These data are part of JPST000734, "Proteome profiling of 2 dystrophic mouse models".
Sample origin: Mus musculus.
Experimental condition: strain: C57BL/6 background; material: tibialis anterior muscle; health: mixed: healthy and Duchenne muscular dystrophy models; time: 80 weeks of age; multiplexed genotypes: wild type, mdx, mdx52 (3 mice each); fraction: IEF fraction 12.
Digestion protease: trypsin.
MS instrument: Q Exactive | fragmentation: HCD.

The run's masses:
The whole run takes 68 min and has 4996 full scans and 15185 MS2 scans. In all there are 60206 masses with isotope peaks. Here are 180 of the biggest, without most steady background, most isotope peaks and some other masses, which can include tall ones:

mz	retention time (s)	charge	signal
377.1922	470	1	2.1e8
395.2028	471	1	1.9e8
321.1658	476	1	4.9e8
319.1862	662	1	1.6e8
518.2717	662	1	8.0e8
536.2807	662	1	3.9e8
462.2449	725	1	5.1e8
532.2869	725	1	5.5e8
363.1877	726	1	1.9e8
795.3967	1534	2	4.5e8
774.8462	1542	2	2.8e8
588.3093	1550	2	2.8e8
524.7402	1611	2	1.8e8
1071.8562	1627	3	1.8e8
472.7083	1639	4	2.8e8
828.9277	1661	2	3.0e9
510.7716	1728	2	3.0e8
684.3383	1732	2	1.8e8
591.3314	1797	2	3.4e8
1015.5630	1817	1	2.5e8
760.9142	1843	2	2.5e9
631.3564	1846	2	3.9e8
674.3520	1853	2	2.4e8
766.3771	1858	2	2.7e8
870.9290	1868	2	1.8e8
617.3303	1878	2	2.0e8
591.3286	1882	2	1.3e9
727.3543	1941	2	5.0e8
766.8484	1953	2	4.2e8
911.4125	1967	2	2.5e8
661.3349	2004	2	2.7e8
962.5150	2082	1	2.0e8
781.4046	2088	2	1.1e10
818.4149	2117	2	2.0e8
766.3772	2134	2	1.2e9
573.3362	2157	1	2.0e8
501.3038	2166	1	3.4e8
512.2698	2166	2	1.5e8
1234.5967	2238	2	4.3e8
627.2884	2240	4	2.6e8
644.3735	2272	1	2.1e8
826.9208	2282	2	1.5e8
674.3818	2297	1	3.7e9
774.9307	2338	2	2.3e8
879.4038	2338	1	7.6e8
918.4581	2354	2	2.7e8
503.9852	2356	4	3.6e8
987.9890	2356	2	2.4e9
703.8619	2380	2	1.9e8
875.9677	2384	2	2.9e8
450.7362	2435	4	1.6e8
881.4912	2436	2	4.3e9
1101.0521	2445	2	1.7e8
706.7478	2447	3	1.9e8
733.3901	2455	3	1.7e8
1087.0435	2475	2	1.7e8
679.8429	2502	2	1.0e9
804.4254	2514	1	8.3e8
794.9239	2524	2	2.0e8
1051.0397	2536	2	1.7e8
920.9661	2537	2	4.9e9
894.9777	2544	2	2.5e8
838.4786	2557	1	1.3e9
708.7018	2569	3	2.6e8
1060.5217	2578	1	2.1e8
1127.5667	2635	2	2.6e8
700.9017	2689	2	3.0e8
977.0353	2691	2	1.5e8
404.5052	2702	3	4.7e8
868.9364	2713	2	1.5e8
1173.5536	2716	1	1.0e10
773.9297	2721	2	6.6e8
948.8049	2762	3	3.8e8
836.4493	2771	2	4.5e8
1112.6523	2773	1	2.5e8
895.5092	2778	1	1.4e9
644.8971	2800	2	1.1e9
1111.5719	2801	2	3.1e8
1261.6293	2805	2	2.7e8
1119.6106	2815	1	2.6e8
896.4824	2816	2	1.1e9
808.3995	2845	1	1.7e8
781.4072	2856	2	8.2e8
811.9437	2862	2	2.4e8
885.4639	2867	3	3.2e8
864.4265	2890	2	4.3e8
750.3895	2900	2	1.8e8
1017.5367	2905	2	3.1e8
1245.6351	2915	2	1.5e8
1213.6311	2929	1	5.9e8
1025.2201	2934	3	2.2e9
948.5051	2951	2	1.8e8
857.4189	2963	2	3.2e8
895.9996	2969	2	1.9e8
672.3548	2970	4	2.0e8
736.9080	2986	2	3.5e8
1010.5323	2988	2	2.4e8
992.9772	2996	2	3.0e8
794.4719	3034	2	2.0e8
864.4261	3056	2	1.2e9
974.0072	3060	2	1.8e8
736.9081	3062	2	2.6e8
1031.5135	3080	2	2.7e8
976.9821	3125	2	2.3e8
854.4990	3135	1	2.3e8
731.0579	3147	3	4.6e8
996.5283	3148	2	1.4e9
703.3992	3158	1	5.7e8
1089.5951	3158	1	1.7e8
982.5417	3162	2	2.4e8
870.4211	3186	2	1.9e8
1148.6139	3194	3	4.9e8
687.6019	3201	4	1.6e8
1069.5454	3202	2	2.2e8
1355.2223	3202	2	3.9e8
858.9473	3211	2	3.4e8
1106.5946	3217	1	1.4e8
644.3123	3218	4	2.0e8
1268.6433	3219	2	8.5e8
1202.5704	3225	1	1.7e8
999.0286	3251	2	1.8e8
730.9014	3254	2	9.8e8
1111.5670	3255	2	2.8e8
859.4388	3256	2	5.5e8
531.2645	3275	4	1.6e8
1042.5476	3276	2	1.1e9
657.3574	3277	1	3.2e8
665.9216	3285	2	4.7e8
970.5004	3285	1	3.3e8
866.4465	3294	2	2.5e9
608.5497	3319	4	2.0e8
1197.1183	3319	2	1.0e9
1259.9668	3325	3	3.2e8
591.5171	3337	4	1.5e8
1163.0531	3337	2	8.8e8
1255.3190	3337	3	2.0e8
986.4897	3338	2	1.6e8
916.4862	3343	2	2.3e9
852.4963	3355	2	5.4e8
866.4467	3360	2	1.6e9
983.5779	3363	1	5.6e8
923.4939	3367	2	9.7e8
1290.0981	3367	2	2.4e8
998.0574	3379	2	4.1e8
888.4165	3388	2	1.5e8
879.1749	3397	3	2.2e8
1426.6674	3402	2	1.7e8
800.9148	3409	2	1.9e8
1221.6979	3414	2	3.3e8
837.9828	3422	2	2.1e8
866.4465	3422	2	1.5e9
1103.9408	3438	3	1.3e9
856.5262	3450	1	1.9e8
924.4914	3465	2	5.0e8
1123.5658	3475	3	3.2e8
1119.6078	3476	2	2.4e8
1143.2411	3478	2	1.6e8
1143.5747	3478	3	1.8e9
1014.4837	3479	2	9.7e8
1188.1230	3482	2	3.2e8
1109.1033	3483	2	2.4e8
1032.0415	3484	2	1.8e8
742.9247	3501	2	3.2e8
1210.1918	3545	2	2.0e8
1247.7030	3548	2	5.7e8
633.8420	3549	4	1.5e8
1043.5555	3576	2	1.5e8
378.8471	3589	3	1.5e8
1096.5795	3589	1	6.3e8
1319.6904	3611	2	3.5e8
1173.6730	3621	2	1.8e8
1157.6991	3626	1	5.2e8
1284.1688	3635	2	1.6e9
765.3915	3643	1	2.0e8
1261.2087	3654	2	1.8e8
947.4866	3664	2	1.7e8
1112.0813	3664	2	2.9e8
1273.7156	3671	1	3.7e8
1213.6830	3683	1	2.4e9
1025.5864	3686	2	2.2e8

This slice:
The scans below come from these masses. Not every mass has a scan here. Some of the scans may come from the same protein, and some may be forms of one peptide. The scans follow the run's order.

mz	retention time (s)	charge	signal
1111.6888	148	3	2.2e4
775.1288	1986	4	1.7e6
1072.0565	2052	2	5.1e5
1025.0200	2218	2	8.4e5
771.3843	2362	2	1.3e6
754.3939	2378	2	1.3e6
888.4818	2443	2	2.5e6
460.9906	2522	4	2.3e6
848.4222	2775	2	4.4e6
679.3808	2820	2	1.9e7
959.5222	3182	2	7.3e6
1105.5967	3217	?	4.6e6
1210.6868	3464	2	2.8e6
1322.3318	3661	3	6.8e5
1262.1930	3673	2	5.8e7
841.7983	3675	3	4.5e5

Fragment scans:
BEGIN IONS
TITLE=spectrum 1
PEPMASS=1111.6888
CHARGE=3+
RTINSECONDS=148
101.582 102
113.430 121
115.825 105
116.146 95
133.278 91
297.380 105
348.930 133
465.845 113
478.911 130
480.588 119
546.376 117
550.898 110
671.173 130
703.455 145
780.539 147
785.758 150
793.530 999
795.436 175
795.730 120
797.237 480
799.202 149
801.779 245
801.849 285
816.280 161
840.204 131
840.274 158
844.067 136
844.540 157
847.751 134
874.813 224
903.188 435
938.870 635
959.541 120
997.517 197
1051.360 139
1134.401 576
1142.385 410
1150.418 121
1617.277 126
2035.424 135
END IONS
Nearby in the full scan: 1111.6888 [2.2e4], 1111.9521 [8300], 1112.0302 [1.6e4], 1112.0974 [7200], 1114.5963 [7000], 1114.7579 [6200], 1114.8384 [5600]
Call: no confident match

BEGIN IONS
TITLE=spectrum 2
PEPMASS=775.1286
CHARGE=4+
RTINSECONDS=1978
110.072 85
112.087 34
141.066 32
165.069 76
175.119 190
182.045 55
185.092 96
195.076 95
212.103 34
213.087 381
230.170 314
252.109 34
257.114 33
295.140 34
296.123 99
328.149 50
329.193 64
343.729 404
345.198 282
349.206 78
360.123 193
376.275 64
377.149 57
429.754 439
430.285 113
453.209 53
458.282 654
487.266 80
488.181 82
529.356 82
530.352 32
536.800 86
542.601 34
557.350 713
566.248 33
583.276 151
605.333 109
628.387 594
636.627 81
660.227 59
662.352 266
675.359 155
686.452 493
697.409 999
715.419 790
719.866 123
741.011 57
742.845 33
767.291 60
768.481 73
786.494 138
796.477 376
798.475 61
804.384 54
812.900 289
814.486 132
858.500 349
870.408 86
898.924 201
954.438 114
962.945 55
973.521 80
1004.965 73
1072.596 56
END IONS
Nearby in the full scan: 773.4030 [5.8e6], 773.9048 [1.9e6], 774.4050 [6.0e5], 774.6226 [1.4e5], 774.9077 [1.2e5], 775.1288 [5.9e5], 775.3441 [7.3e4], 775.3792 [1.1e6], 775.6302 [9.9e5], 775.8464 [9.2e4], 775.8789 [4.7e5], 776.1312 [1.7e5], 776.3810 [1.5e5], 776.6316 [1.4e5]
Call: (tmt)-DLVASVPDM(ox)QGDGEDNHVDGDK(tmt)GPR, 0.99
Fragment matches: 110.072 [imm H] | 112.087 [imm R-NH3] | 175.119 [y1+] | 185.092 [PD-CO internal] | 213.087 [PD internal] | 230.170 [tag ion] | 252.109 [NH internal] | 329.193 [y3+] | 343.729 [y4++] | 345.198 [b1+] | 360.123 [PDM(ox) internal] | 429.754 [y6++] | 430.285 [a2+] | 458.282 [b2+] | 487.266 [y7++] | 488.181 [PDM(ox)Q internal] | 529.356 [a3+] | 536.800 [y8++] | 557.350 [b3+] | 605.333 [y9++] | 628.387 [b4+] | 660.227 [PDM(ox)QGD internal] | 662.352 [y10++] | 686.452 [y4+] | 697.409 [b5-H2O+] | 715.419 [b5+] | 719.866 [y11++] | 786.494 [a6+] | 796.477 [b6-H2O+] | 804.384 [y13-NH3++] | 812.900 [y13++] | 814.486 [b6+] | 858.500 [y6+] | 870.408 [y14++] | 898.924 [y15++] | 954.438 [y16-NH3++] | 962.945 [y16++] | 973.521 [y7+] | 1072.596 [y8+]

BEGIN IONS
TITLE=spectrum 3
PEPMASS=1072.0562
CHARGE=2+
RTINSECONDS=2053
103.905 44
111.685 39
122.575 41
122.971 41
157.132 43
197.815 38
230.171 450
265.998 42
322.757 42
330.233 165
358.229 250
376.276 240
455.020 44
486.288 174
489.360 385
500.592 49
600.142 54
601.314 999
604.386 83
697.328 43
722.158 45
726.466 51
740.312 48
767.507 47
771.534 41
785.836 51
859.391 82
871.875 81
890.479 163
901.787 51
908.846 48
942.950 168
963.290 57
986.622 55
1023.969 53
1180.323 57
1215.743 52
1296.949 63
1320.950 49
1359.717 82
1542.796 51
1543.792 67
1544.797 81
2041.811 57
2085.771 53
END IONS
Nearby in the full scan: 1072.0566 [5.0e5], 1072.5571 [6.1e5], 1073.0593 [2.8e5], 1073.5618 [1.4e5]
Call: (tmt)-QQDPSPGSNLGGGDDLK(tmt), 0.90
Fragment matches: 230.171 [tag ion] | 330.233 [a1+] | 358.229 [b1+] | 376.276 [y1+] | 486.288 [b2+] | 489.360 [y2+] | 601.314 [b3+] | 604.386 [y3+] | 890.479 [y7+] | 1542.796 [y14+] | 1543.792 [y14+ isotope] | 1544.797 [y14+ 2nd isotope]

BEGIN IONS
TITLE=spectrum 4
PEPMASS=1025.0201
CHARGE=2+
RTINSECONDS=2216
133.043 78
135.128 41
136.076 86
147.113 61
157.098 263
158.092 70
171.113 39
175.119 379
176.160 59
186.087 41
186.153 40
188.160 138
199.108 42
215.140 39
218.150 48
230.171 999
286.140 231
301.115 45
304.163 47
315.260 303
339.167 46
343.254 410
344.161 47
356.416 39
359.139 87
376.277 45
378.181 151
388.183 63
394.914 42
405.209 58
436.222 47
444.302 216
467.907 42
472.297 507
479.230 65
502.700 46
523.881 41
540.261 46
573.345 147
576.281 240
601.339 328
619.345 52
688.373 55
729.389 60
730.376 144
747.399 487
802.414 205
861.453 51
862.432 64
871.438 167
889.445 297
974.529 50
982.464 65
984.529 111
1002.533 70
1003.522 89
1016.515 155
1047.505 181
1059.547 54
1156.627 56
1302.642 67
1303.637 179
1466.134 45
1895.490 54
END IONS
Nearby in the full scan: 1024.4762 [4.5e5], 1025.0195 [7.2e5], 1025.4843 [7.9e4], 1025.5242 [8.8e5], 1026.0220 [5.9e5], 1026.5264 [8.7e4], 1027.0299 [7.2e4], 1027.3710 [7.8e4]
Call: (tmt)-LEESNSIGQDQTLTER, 0.99
Fragment matches: 158.092 [y1-NH3+] | 171.113 [IG internal] | 175.119 [y1+] | 186.087 [GQ internal] | 215.140 [TL internal] | 230.171 [tag ion] | 301.115 [GQD internal] | 304.163 [y2+] | 315.260 [a1+] | 343.254 [b1+] | 388.183 [y3-NH3+] | 405.209 [y3+] | 444.302 [a2+] | 472.297 [b2+] | 573.345 [a3+] | 601.339 [b3+] | 619.345 [y5+] | 688.373 [b4+] | 729.389 [y6-H2O+] | 730.376 [y6-NH3+] | 747.399 [y6+] | 802.414 [b5+] | 861.453 [a6+] | 862.432 [y7+] | 871.438 [b6-H2O+] | 889.445 [b6+] | 984.529 [b7-H2O+] | 1002.533 [b7+] | 1016.515 [p-NH3++] | 1047.505 [y9+] | 1059.547 [b8+] | 1302.642 [b10+]

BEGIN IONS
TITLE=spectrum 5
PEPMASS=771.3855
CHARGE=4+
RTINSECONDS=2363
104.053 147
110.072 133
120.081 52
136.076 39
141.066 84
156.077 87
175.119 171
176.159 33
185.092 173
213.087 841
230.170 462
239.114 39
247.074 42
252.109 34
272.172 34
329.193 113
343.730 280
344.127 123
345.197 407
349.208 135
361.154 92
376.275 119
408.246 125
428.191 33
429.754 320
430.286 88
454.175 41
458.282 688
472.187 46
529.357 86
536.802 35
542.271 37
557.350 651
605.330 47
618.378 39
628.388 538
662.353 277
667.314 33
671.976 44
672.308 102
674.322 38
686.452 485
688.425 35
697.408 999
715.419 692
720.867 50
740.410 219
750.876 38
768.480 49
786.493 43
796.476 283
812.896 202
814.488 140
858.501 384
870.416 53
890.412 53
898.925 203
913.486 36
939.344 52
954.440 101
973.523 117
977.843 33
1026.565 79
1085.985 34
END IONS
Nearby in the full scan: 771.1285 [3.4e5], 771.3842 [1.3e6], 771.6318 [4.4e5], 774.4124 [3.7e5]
Call: (tmt)-DLVASVPDMQGDGEDNHVDGDK(tmt)GPR via the M+1 peak, 0.90
Fragment matches: 104.053 [imm M] | 110.072 [imm H] | 175.119 [y1+] | 185.092 [PD-CO internal] | 213.087 [PD internal] | 230.170 [tag ion] | 247.074 [DM internal] | 252.109 [NH internal] | 272.172 [y2+] | 329.193 [y3+] | 343.730 [y4++] | 344.127 [PDM internal] | 345.197 [b1+] | 429.754 [y6++] | 430.286 [a2+] | 458.282 [b2+] | 472.187 [PDMQ internal] | 529.357 [a3+] | 536.802 [y8++] | 542.271 [y13+++] | 557.350 [b3+] | 605.330 [y9++] | 628.388 [b4+] | 662.353 [y10++] | 686.452 [y4+] | 697.408 [b5-H2O+] | 715.419 [b5+] | 786.493 [a6+] | 796.476 [b6-H2O+] | 812.896 [y13++] | 814.488 [b6+] | 858.501 [y6+] | 870.416 [y14++] | 890.412 [y15-NH3++] | 898.925 [y15++] | 954.440 [y16-NH3++] | 973.523 [y7+] | 1026.565 [b8+] | 1085.985 [y18++]

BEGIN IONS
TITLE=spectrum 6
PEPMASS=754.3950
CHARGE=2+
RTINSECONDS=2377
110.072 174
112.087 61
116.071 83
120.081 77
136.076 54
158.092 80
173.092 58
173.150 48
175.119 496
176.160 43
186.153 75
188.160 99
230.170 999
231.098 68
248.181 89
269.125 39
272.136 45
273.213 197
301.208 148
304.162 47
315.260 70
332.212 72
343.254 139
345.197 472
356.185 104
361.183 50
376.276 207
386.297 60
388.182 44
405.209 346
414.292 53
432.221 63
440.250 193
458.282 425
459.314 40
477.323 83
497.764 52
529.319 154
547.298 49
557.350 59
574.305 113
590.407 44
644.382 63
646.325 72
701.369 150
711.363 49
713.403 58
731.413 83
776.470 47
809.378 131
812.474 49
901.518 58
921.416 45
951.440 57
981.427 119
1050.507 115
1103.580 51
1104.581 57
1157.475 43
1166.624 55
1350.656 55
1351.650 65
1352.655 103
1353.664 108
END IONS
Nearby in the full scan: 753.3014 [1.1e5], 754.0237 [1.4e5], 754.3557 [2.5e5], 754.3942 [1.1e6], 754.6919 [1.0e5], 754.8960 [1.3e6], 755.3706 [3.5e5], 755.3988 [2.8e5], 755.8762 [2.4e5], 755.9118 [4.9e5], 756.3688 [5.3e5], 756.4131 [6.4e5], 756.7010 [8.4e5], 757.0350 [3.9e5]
Call: (tmt)-LDVSSVASDTER, 0.99
Fragment matches: 112.087 [imm R-NH3] | 158.092 [y1-NH3+] | 175.119 [y1+] | 230.170 [tag ion] | 304.162 [y2+] | 315.260 [a1+] | 343.254 [b1+] | 388.182 [y3-NH3+] | 405.209 [y3+] | 458.282 [b2+] | 557.350 [b3+] | 644.382 [b4+] | 713.403 [b5-H2O+] | 731.413 [b5+] | 812.474 [b6-H2O+] | 901.518 [b7+] | 951.440 [y9+] | 1050.507 [y10+] | 1103.580 [b9+] | 1104.581 [b9+ isotope]

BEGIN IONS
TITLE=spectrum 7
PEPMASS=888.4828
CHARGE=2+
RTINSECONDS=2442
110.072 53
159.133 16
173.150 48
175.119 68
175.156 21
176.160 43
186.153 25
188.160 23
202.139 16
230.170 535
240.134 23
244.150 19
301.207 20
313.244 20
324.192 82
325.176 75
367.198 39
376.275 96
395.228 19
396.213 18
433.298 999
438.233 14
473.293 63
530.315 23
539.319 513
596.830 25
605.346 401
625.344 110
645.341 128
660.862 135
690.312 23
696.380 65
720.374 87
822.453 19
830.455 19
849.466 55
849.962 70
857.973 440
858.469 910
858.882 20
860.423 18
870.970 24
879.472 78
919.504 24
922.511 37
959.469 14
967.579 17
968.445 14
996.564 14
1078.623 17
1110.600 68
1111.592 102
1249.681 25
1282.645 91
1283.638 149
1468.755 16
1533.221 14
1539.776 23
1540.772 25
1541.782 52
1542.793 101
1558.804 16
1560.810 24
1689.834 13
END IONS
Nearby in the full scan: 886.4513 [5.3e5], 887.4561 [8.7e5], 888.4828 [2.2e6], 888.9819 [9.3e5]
Call: not identified

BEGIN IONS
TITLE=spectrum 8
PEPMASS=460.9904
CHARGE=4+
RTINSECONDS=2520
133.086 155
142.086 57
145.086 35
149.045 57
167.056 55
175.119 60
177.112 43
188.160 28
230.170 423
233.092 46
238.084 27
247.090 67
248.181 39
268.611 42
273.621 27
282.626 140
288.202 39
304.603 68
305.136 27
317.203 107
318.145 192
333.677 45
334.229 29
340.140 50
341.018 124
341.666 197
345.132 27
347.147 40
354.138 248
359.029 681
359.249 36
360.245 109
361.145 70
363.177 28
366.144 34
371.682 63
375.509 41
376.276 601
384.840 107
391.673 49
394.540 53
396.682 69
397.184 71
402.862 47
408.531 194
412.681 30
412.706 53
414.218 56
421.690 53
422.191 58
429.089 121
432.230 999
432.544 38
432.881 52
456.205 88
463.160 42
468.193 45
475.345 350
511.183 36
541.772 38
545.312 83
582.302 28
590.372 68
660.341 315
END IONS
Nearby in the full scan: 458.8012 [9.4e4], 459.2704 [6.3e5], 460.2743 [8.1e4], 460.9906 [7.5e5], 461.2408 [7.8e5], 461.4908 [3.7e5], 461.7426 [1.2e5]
Call: (tmt)-SDIDVSGPNVDVK(tmt) + a calcium ion in place of two protons (+37.947 Da) (site open), 0.90
Fragment matches: 230.170 [tag ion] | 317.203 [b1+] | 359.249 [y1-NH3+] | 376.276 [y1+] | 412.706 [y5-NH3++] | 414.218 [b2-H2O+] | 432.230 [b2+] | 475.345 [y2+] | 541.772 [y8++] | 545.312 [b3+] | 582.302 [y9-H2O++] | 660.341 [b4+]

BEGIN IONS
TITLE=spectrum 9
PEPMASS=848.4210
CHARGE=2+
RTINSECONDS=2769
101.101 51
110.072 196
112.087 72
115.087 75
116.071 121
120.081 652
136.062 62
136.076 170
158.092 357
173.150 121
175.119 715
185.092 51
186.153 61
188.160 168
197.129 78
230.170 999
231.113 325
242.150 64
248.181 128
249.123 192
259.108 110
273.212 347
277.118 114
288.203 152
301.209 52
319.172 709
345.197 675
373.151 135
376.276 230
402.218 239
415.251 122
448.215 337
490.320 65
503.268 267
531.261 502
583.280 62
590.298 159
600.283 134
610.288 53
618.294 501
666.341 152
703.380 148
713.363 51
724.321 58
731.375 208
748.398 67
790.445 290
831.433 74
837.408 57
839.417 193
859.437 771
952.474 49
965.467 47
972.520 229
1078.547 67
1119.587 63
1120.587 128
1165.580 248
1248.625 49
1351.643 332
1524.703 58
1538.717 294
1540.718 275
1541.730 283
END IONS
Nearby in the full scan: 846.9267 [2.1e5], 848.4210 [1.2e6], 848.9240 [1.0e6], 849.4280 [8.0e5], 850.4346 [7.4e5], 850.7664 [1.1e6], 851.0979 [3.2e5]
Call: (tmt)-DGESLQLFEEGSR, 0.99
Fragment matches: 112.087 [imm R-NH3] | 120.081 [imm F] | 158.092 [y1-NH3+] | 175.119 [y1+] | 230.170 [tag ion] | 242.150 [LQ internal] | 249.123 [FE-CO internal] | 259.108 [FE-H2O internal] | 277.118 [FE internal] | 319.172 [y3+] | 345.197 [b1+] | 402.218 [b2+] | 448.215 [y4+] | 503.268 [a3+] | 531.261 [b3+] | 590.298 [a4+] | 600.283 [b4-H2O+] | 618.294 [b4+] | 703.380 [a5+] | 713.363 [b5-H2O+] | 724.321 [y6+] | 731.375 [b5+] | 837.408 [y7+] | 839.417 [p-H2O++] | 859.437 [b6+] | 965.467 [y8+] | 972.520 [b7+] | 1078.547 [y9+] | 1119.587 [b8+] | 1165.580 [y10+] | 1248.625 [b9+] | 1351.643 [y12+]

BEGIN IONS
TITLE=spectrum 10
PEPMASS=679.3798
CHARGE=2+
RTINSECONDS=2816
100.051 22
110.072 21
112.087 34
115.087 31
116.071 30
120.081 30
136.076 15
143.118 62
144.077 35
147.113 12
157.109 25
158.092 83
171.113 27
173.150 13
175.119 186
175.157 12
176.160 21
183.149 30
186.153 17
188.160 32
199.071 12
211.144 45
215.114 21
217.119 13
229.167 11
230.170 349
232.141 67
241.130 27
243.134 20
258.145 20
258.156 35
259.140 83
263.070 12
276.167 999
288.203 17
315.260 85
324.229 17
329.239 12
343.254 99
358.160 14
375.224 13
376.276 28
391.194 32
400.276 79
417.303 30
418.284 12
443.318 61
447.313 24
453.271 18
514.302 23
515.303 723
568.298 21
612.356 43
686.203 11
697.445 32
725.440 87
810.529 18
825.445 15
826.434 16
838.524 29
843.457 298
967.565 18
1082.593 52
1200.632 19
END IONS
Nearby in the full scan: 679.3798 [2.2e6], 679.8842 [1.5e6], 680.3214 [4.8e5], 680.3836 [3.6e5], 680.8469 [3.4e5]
Call: (tmt)-LGDPLLEDTR, 0.99
Fragment matches: 112.087 [imm R-NH3] | 157.109 [y1-H2O+] | 158.092 [y1-NH3+] | 175.119 [y1+] | 183.149 [PL-CO internal] | 211.144 [PL internal] | 230.170 [tag ion] | 243.134 [LE internal] | 258.156 [y2-H2O+] | 259.140 [y2-NH3+] | 276.167 [y2+] | 315.260 [a1+] | 324.229 [PLL internal] | 343.254 [b1+] | 358.160 [LED internal] | 391.194 [y3+] | 400.276 [b2+] | 453.271 [PLLE internal] | 515.303 [b3+] | 568.298 [PLLED internal] | 612.356 [b4+] | 697.445 [a5+] | 725.440 [b5+] | 810.529 [a6+] | 825.445 [y7-H2O+] | 826.434 [y7-NH3+] | 838.524 [b6+] | 843.457 [y7+] | 967.565 [b7+] | 1082.593 [b8+]

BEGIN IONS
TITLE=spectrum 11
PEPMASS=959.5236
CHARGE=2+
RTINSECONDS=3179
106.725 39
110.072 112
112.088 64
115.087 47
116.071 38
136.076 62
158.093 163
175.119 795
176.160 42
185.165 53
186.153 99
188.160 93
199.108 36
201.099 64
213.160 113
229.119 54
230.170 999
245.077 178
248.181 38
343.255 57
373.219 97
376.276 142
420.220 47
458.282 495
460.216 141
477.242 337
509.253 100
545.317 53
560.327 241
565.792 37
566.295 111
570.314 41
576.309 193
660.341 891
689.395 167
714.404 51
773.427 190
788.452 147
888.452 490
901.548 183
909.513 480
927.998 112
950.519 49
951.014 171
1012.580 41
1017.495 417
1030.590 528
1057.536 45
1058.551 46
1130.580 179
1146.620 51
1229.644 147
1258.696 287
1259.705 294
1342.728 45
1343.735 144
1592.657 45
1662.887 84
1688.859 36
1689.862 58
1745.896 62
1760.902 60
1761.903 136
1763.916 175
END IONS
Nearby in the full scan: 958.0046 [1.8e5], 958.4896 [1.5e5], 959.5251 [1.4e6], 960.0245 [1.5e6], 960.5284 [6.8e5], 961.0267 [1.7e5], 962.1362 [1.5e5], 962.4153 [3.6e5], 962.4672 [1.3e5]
Call: (tmt)-K(succ)SDIDEIVLVGGSTR, 0.90
Fragment matches: 112.088 [imm R-NH3] | 158.093 [y1-NH3+] | 175.119 [y1+] | 185.165 [IV-CO internal] | 213.160 [IV internal] | 229.119 [DI internal] | 230.170 [tag ion] | 245.077 [DE internal] | 420.220 [y4+] | 458.282 [b1+] | 460.216 [y5-NH3+] | 477.242 [y5+] | 545.317 [b2+] | 565.792 [b7++] | 576.309 [y6+] | 660.341 [b3+] | 689.395 [y7+] | 773.427 [b4+] | 888.452 [b5+] | 901.548 [y9+] | 950.519 [p-H2O++] | 951.014 [p-NH3++] | 1012.580 [y10-H2O+] | 1017.495 [b6+] | 1030.590 [y10+] | 1130.580 [b7+] | 1229.644 [b8+] | 1258.696 [y12+] | 1259.705 [y12+ isotope] | 1342.728 [b9+]

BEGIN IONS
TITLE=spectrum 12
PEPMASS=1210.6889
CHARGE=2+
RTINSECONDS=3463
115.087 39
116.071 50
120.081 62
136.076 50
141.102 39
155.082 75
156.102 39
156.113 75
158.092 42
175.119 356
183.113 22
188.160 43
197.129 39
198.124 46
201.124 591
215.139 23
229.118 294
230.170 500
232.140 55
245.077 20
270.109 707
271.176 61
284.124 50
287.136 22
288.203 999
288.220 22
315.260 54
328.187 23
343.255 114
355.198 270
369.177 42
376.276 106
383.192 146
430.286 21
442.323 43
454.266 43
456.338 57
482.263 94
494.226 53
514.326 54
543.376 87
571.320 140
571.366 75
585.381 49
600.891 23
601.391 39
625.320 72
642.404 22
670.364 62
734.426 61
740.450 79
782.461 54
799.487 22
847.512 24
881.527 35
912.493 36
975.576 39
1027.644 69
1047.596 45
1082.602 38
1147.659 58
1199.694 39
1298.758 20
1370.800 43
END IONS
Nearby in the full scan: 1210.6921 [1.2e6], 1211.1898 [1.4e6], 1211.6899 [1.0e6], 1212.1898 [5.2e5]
Call: DIVPGDIVEIAVGDK(tmt)VPADIR, 0.55; else other, 0.45
Fragment matches: 155.082 [PG internal] | 158.092 [y1-NH3+] | 175.119 [y1+] | 197.129 [VP internal] | 201.124 [a2+] | 229.118 [b2+] | 230.170 [tag ion] | 270.109 [PGD internal] | 271.176 [y2-NH3+] | 284.124 [PAD internal] | 288.203 [y2+] | 328.187 [b3+] | 369.177 [VPGD internal] | 383.192 [PGDI internal] | 454.266 [a5+] | 482.263 [b5+] | 571.320 [y5+] | 1027.644 [y7+] | 1199.694 [y9+] | 1298.758 [y10+]

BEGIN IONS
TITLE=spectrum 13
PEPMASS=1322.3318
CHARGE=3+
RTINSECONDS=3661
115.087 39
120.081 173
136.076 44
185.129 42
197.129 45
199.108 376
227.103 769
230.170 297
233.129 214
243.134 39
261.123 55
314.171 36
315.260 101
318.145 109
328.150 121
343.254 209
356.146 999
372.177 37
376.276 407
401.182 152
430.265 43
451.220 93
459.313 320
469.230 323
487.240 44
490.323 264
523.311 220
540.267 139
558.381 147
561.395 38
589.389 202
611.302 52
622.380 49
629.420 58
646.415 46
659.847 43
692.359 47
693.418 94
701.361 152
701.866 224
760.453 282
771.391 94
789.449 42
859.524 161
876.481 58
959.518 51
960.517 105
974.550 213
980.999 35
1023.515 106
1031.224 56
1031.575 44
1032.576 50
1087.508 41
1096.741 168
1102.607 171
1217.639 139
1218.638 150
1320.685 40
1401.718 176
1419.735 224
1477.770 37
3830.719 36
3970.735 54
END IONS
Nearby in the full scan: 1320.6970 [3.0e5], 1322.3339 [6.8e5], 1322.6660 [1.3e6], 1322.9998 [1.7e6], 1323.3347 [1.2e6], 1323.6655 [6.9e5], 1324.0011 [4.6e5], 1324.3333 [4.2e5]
Call: (tmt)-IFVGNVDGADTTPEELAALFAPYGTVM(ox)SC(cam)AVM(ox)K(tmt), 0.99
Fragment matches: 120.081 [imm F] | 136.076 [imm Y] | 230.170 [tag ion] | 314.171 [ELA internal] | 315.260 [a1+] | 318.145 [PYG internal] | 328.150 [TPE internal] | 343.254 [b1+] | 356.146 [PEE internal] | 372.177 [EEL internal] | 376.276 [y1+] | 459.313 [y2-CH4SO+] | 469.230 [PEEL internal] | 490.323 [b2+] | 523.311 [y2+] | 540.267 [PEELA internal] | 558.381 [y3-CH4SO+] | 561.395 [a3+] | 589.389 [b3+] | 611.302 [PEELAA internal] | 622.380 [y3+] | 629.420 [y4-CH4SO+] | 646.415 [b4+] | 693.418 [y4+] | 760.453 [b5+] | 789.449 [y5-CH4SO+] | 859.524 [b6+] | 876.481 [y6-CH4SO+] | 974.550 [b7+] | 1023.515 [y7-CH4SO+] | 1031.575 [b8+] | 1032.576 [b8+ isotope] | 1087.508 [y7+] | 1102.607 [b9+] | 1217.639 [b10+] | 1218.638 [b10+ isotope] | 1401.718 [b12-H2O+] | 1419.735 [b12+]

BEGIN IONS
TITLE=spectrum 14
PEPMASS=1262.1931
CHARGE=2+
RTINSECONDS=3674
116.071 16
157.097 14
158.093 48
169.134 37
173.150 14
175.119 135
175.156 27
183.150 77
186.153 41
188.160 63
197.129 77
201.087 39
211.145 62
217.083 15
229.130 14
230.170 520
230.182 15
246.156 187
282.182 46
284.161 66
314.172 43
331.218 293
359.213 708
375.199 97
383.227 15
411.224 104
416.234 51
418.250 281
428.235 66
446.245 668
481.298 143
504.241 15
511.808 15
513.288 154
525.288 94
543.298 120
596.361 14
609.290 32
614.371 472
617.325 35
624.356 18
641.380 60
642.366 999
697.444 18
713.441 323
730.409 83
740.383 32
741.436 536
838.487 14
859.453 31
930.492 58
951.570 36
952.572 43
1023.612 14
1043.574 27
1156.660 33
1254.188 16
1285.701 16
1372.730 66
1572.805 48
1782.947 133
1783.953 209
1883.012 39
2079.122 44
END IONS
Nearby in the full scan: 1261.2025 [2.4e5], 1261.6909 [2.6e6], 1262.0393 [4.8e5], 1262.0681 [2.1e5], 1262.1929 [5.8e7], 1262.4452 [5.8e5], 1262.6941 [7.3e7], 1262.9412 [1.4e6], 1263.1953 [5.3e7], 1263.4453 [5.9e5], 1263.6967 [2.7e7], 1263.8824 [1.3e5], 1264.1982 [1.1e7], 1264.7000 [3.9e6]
Call: (tmt)-ESPVVPLAESELLAEILEEAR, 0.99
Fragment matches: 158.093 [y1-NH3+] | 169.134 [PV-CO internal] | 175.119 [y1+] | 183.150 [PL-CO internal] | 197.129 [PV internal] | 201.087 [AE internal] | 211.145 [PL internal] | 217.083 [ES internal] | 229.130 [y2-NH3+] | 230.170 [tag ion] | 246.156 [y2+] | 282.182 [PLA internal] | 284.161 [SPV internal] | 314.172 [LAE internal] | 331.218 [a1+] | 359.213 [b1+] | 375.199 [y3+] | 383.227 [SPVV internal] | 411.224 [PLAE internal] | 418.250 [a2+] | 428.235 [b2-H2O+] | 446.245 [b2+] | 504.241 [y4+] | 525.288 [b3-H2O+] | 543.298 [b3+] | 614.371 [a4+] | 617.325 [y5+] | 624.356 [b4-H2O+] | 642.366 [b4+] | 713.441 [a5+] | 730.409 [y6+] | 741.436 [b5+] | 838.487 [b6+] | 859.453 [y7+] | 930.492 [y8+] | 951.570 [b7+] | 952.572 [b7+ isotope] | 1043.574 [y9+] | 1156.660 [y10+] | 1285.701 [y11+] | 1372.730 [y12+] | 1572.805 [y14+] | 1782.947 [y16+] | 1783.953 [y16+ isotope]

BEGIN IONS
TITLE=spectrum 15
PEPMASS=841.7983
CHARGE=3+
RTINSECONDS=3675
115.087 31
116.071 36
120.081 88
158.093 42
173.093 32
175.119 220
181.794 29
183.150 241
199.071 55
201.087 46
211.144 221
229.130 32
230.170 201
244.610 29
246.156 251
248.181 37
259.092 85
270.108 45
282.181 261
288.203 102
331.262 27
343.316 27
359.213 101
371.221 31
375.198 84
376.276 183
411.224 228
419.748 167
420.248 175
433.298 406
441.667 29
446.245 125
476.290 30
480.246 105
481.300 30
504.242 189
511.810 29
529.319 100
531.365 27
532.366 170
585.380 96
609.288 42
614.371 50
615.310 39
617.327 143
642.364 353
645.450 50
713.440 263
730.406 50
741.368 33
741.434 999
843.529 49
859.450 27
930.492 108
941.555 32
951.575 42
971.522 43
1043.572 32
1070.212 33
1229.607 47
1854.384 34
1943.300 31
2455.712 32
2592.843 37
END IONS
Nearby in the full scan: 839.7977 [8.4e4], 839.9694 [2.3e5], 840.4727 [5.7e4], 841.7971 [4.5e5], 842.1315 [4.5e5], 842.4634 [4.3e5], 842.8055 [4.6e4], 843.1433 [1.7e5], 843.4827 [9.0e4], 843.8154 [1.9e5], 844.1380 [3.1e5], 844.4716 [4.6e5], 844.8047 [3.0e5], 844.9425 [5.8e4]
Same neutral mass as scan 14, at another charge and at about the same time. Shared peaks include that scan's y2+, y3+, y4+, y5+, y6+, y7+, y8+ and y9+.
Call: (tmt)-ESPVVPLAESELLAEILEEAR, 0.99
Fragment matches: 158.093 [y1-NH3+] | 175.119 [y1+] | 229.130 [y2-NH3+] | 230.170 [tag ion] | 246.156 [y2+] | 282.181 [PLA internal] | 359.213 [b1+] | 375.198 [y3+] | 411.224 [PLAE internal] | 446.245 [b2+] | 504.242 [y4+] | 614.371 [a4+] | 617.327 [y5+] | 642.364 [b4+] | 713.440 [a5+] | 730.406 [y6+] | 741.434 [b5+] | 859.450 [y7+] | 930.492 [y8+] | 951.575 [b7+] | 1043.572 [y9+]

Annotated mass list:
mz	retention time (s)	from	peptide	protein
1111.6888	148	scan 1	unknown	-
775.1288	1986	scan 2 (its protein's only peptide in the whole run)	(tmt)-DLVASVPDM(ox)QGDGEDNHVDGDK(tmt)GPR	Drap1 (rests on one peptide)
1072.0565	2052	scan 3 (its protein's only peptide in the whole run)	(tmt)-QQDPSPGSNLGGGDDLK(tmt)	Cbfb (rests on one peptide)
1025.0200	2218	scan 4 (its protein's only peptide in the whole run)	(tmt)-LEESNSIGQDQTLTER	Srpk1 (rests on one peptide)
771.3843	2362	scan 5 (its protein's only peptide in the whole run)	(tmt)-DLVASVPDMQGDGEDNHVDGDK(tmt)GPR via the M+1 peak	Drap1 (rests on one peptide)
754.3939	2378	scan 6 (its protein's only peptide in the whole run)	(tmt)-LDVSSVASDTER	Lrba (rests on one peptide)
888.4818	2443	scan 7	unknown	-
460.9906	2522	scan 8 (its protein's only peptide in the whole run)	(tmt)-SDIDVSGPNVDVK(tmt) with a calcium ion in place of two protons (+37.947 Da) (unlocalised)	Ahnak (rests on one peptide)
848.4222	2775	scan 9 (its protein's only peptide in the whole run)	(tmt)-DGESLQLFEEGSR	Fars2 (rests on one peptide)
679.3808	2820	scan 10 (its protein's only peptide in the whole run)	(tmt)-LGDPLLEDTR	Aldh9a1 (rests on one peptide)
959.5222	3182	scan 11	(tmt)-K(succ)SDIDEIVLVGGSTR	Hspa5
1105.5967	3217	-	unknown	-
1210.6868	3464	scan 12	DIVPGDIVEIAVGDK(tmt)VPADIR (uncertain)	Atp2a2, if the peptide is right
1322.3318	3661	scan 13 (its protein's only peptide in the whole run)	(tmt)-IFVGNVDGADTTPEELAALFAPYGTVM(ox)SC(cam)AVM(ox)K(tmt)	Rbm14 (rests on one peptide)
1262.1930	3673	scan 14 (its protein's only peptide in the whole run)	(tmt)-ESPVVPLAESELLAEILEEAR	Dhdh (rests on one peptide)
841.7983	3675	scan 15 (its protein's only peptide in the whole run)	(tmt)-ESPVVPLAESELLAEILEEAR	Dhdh (rests on one peptide)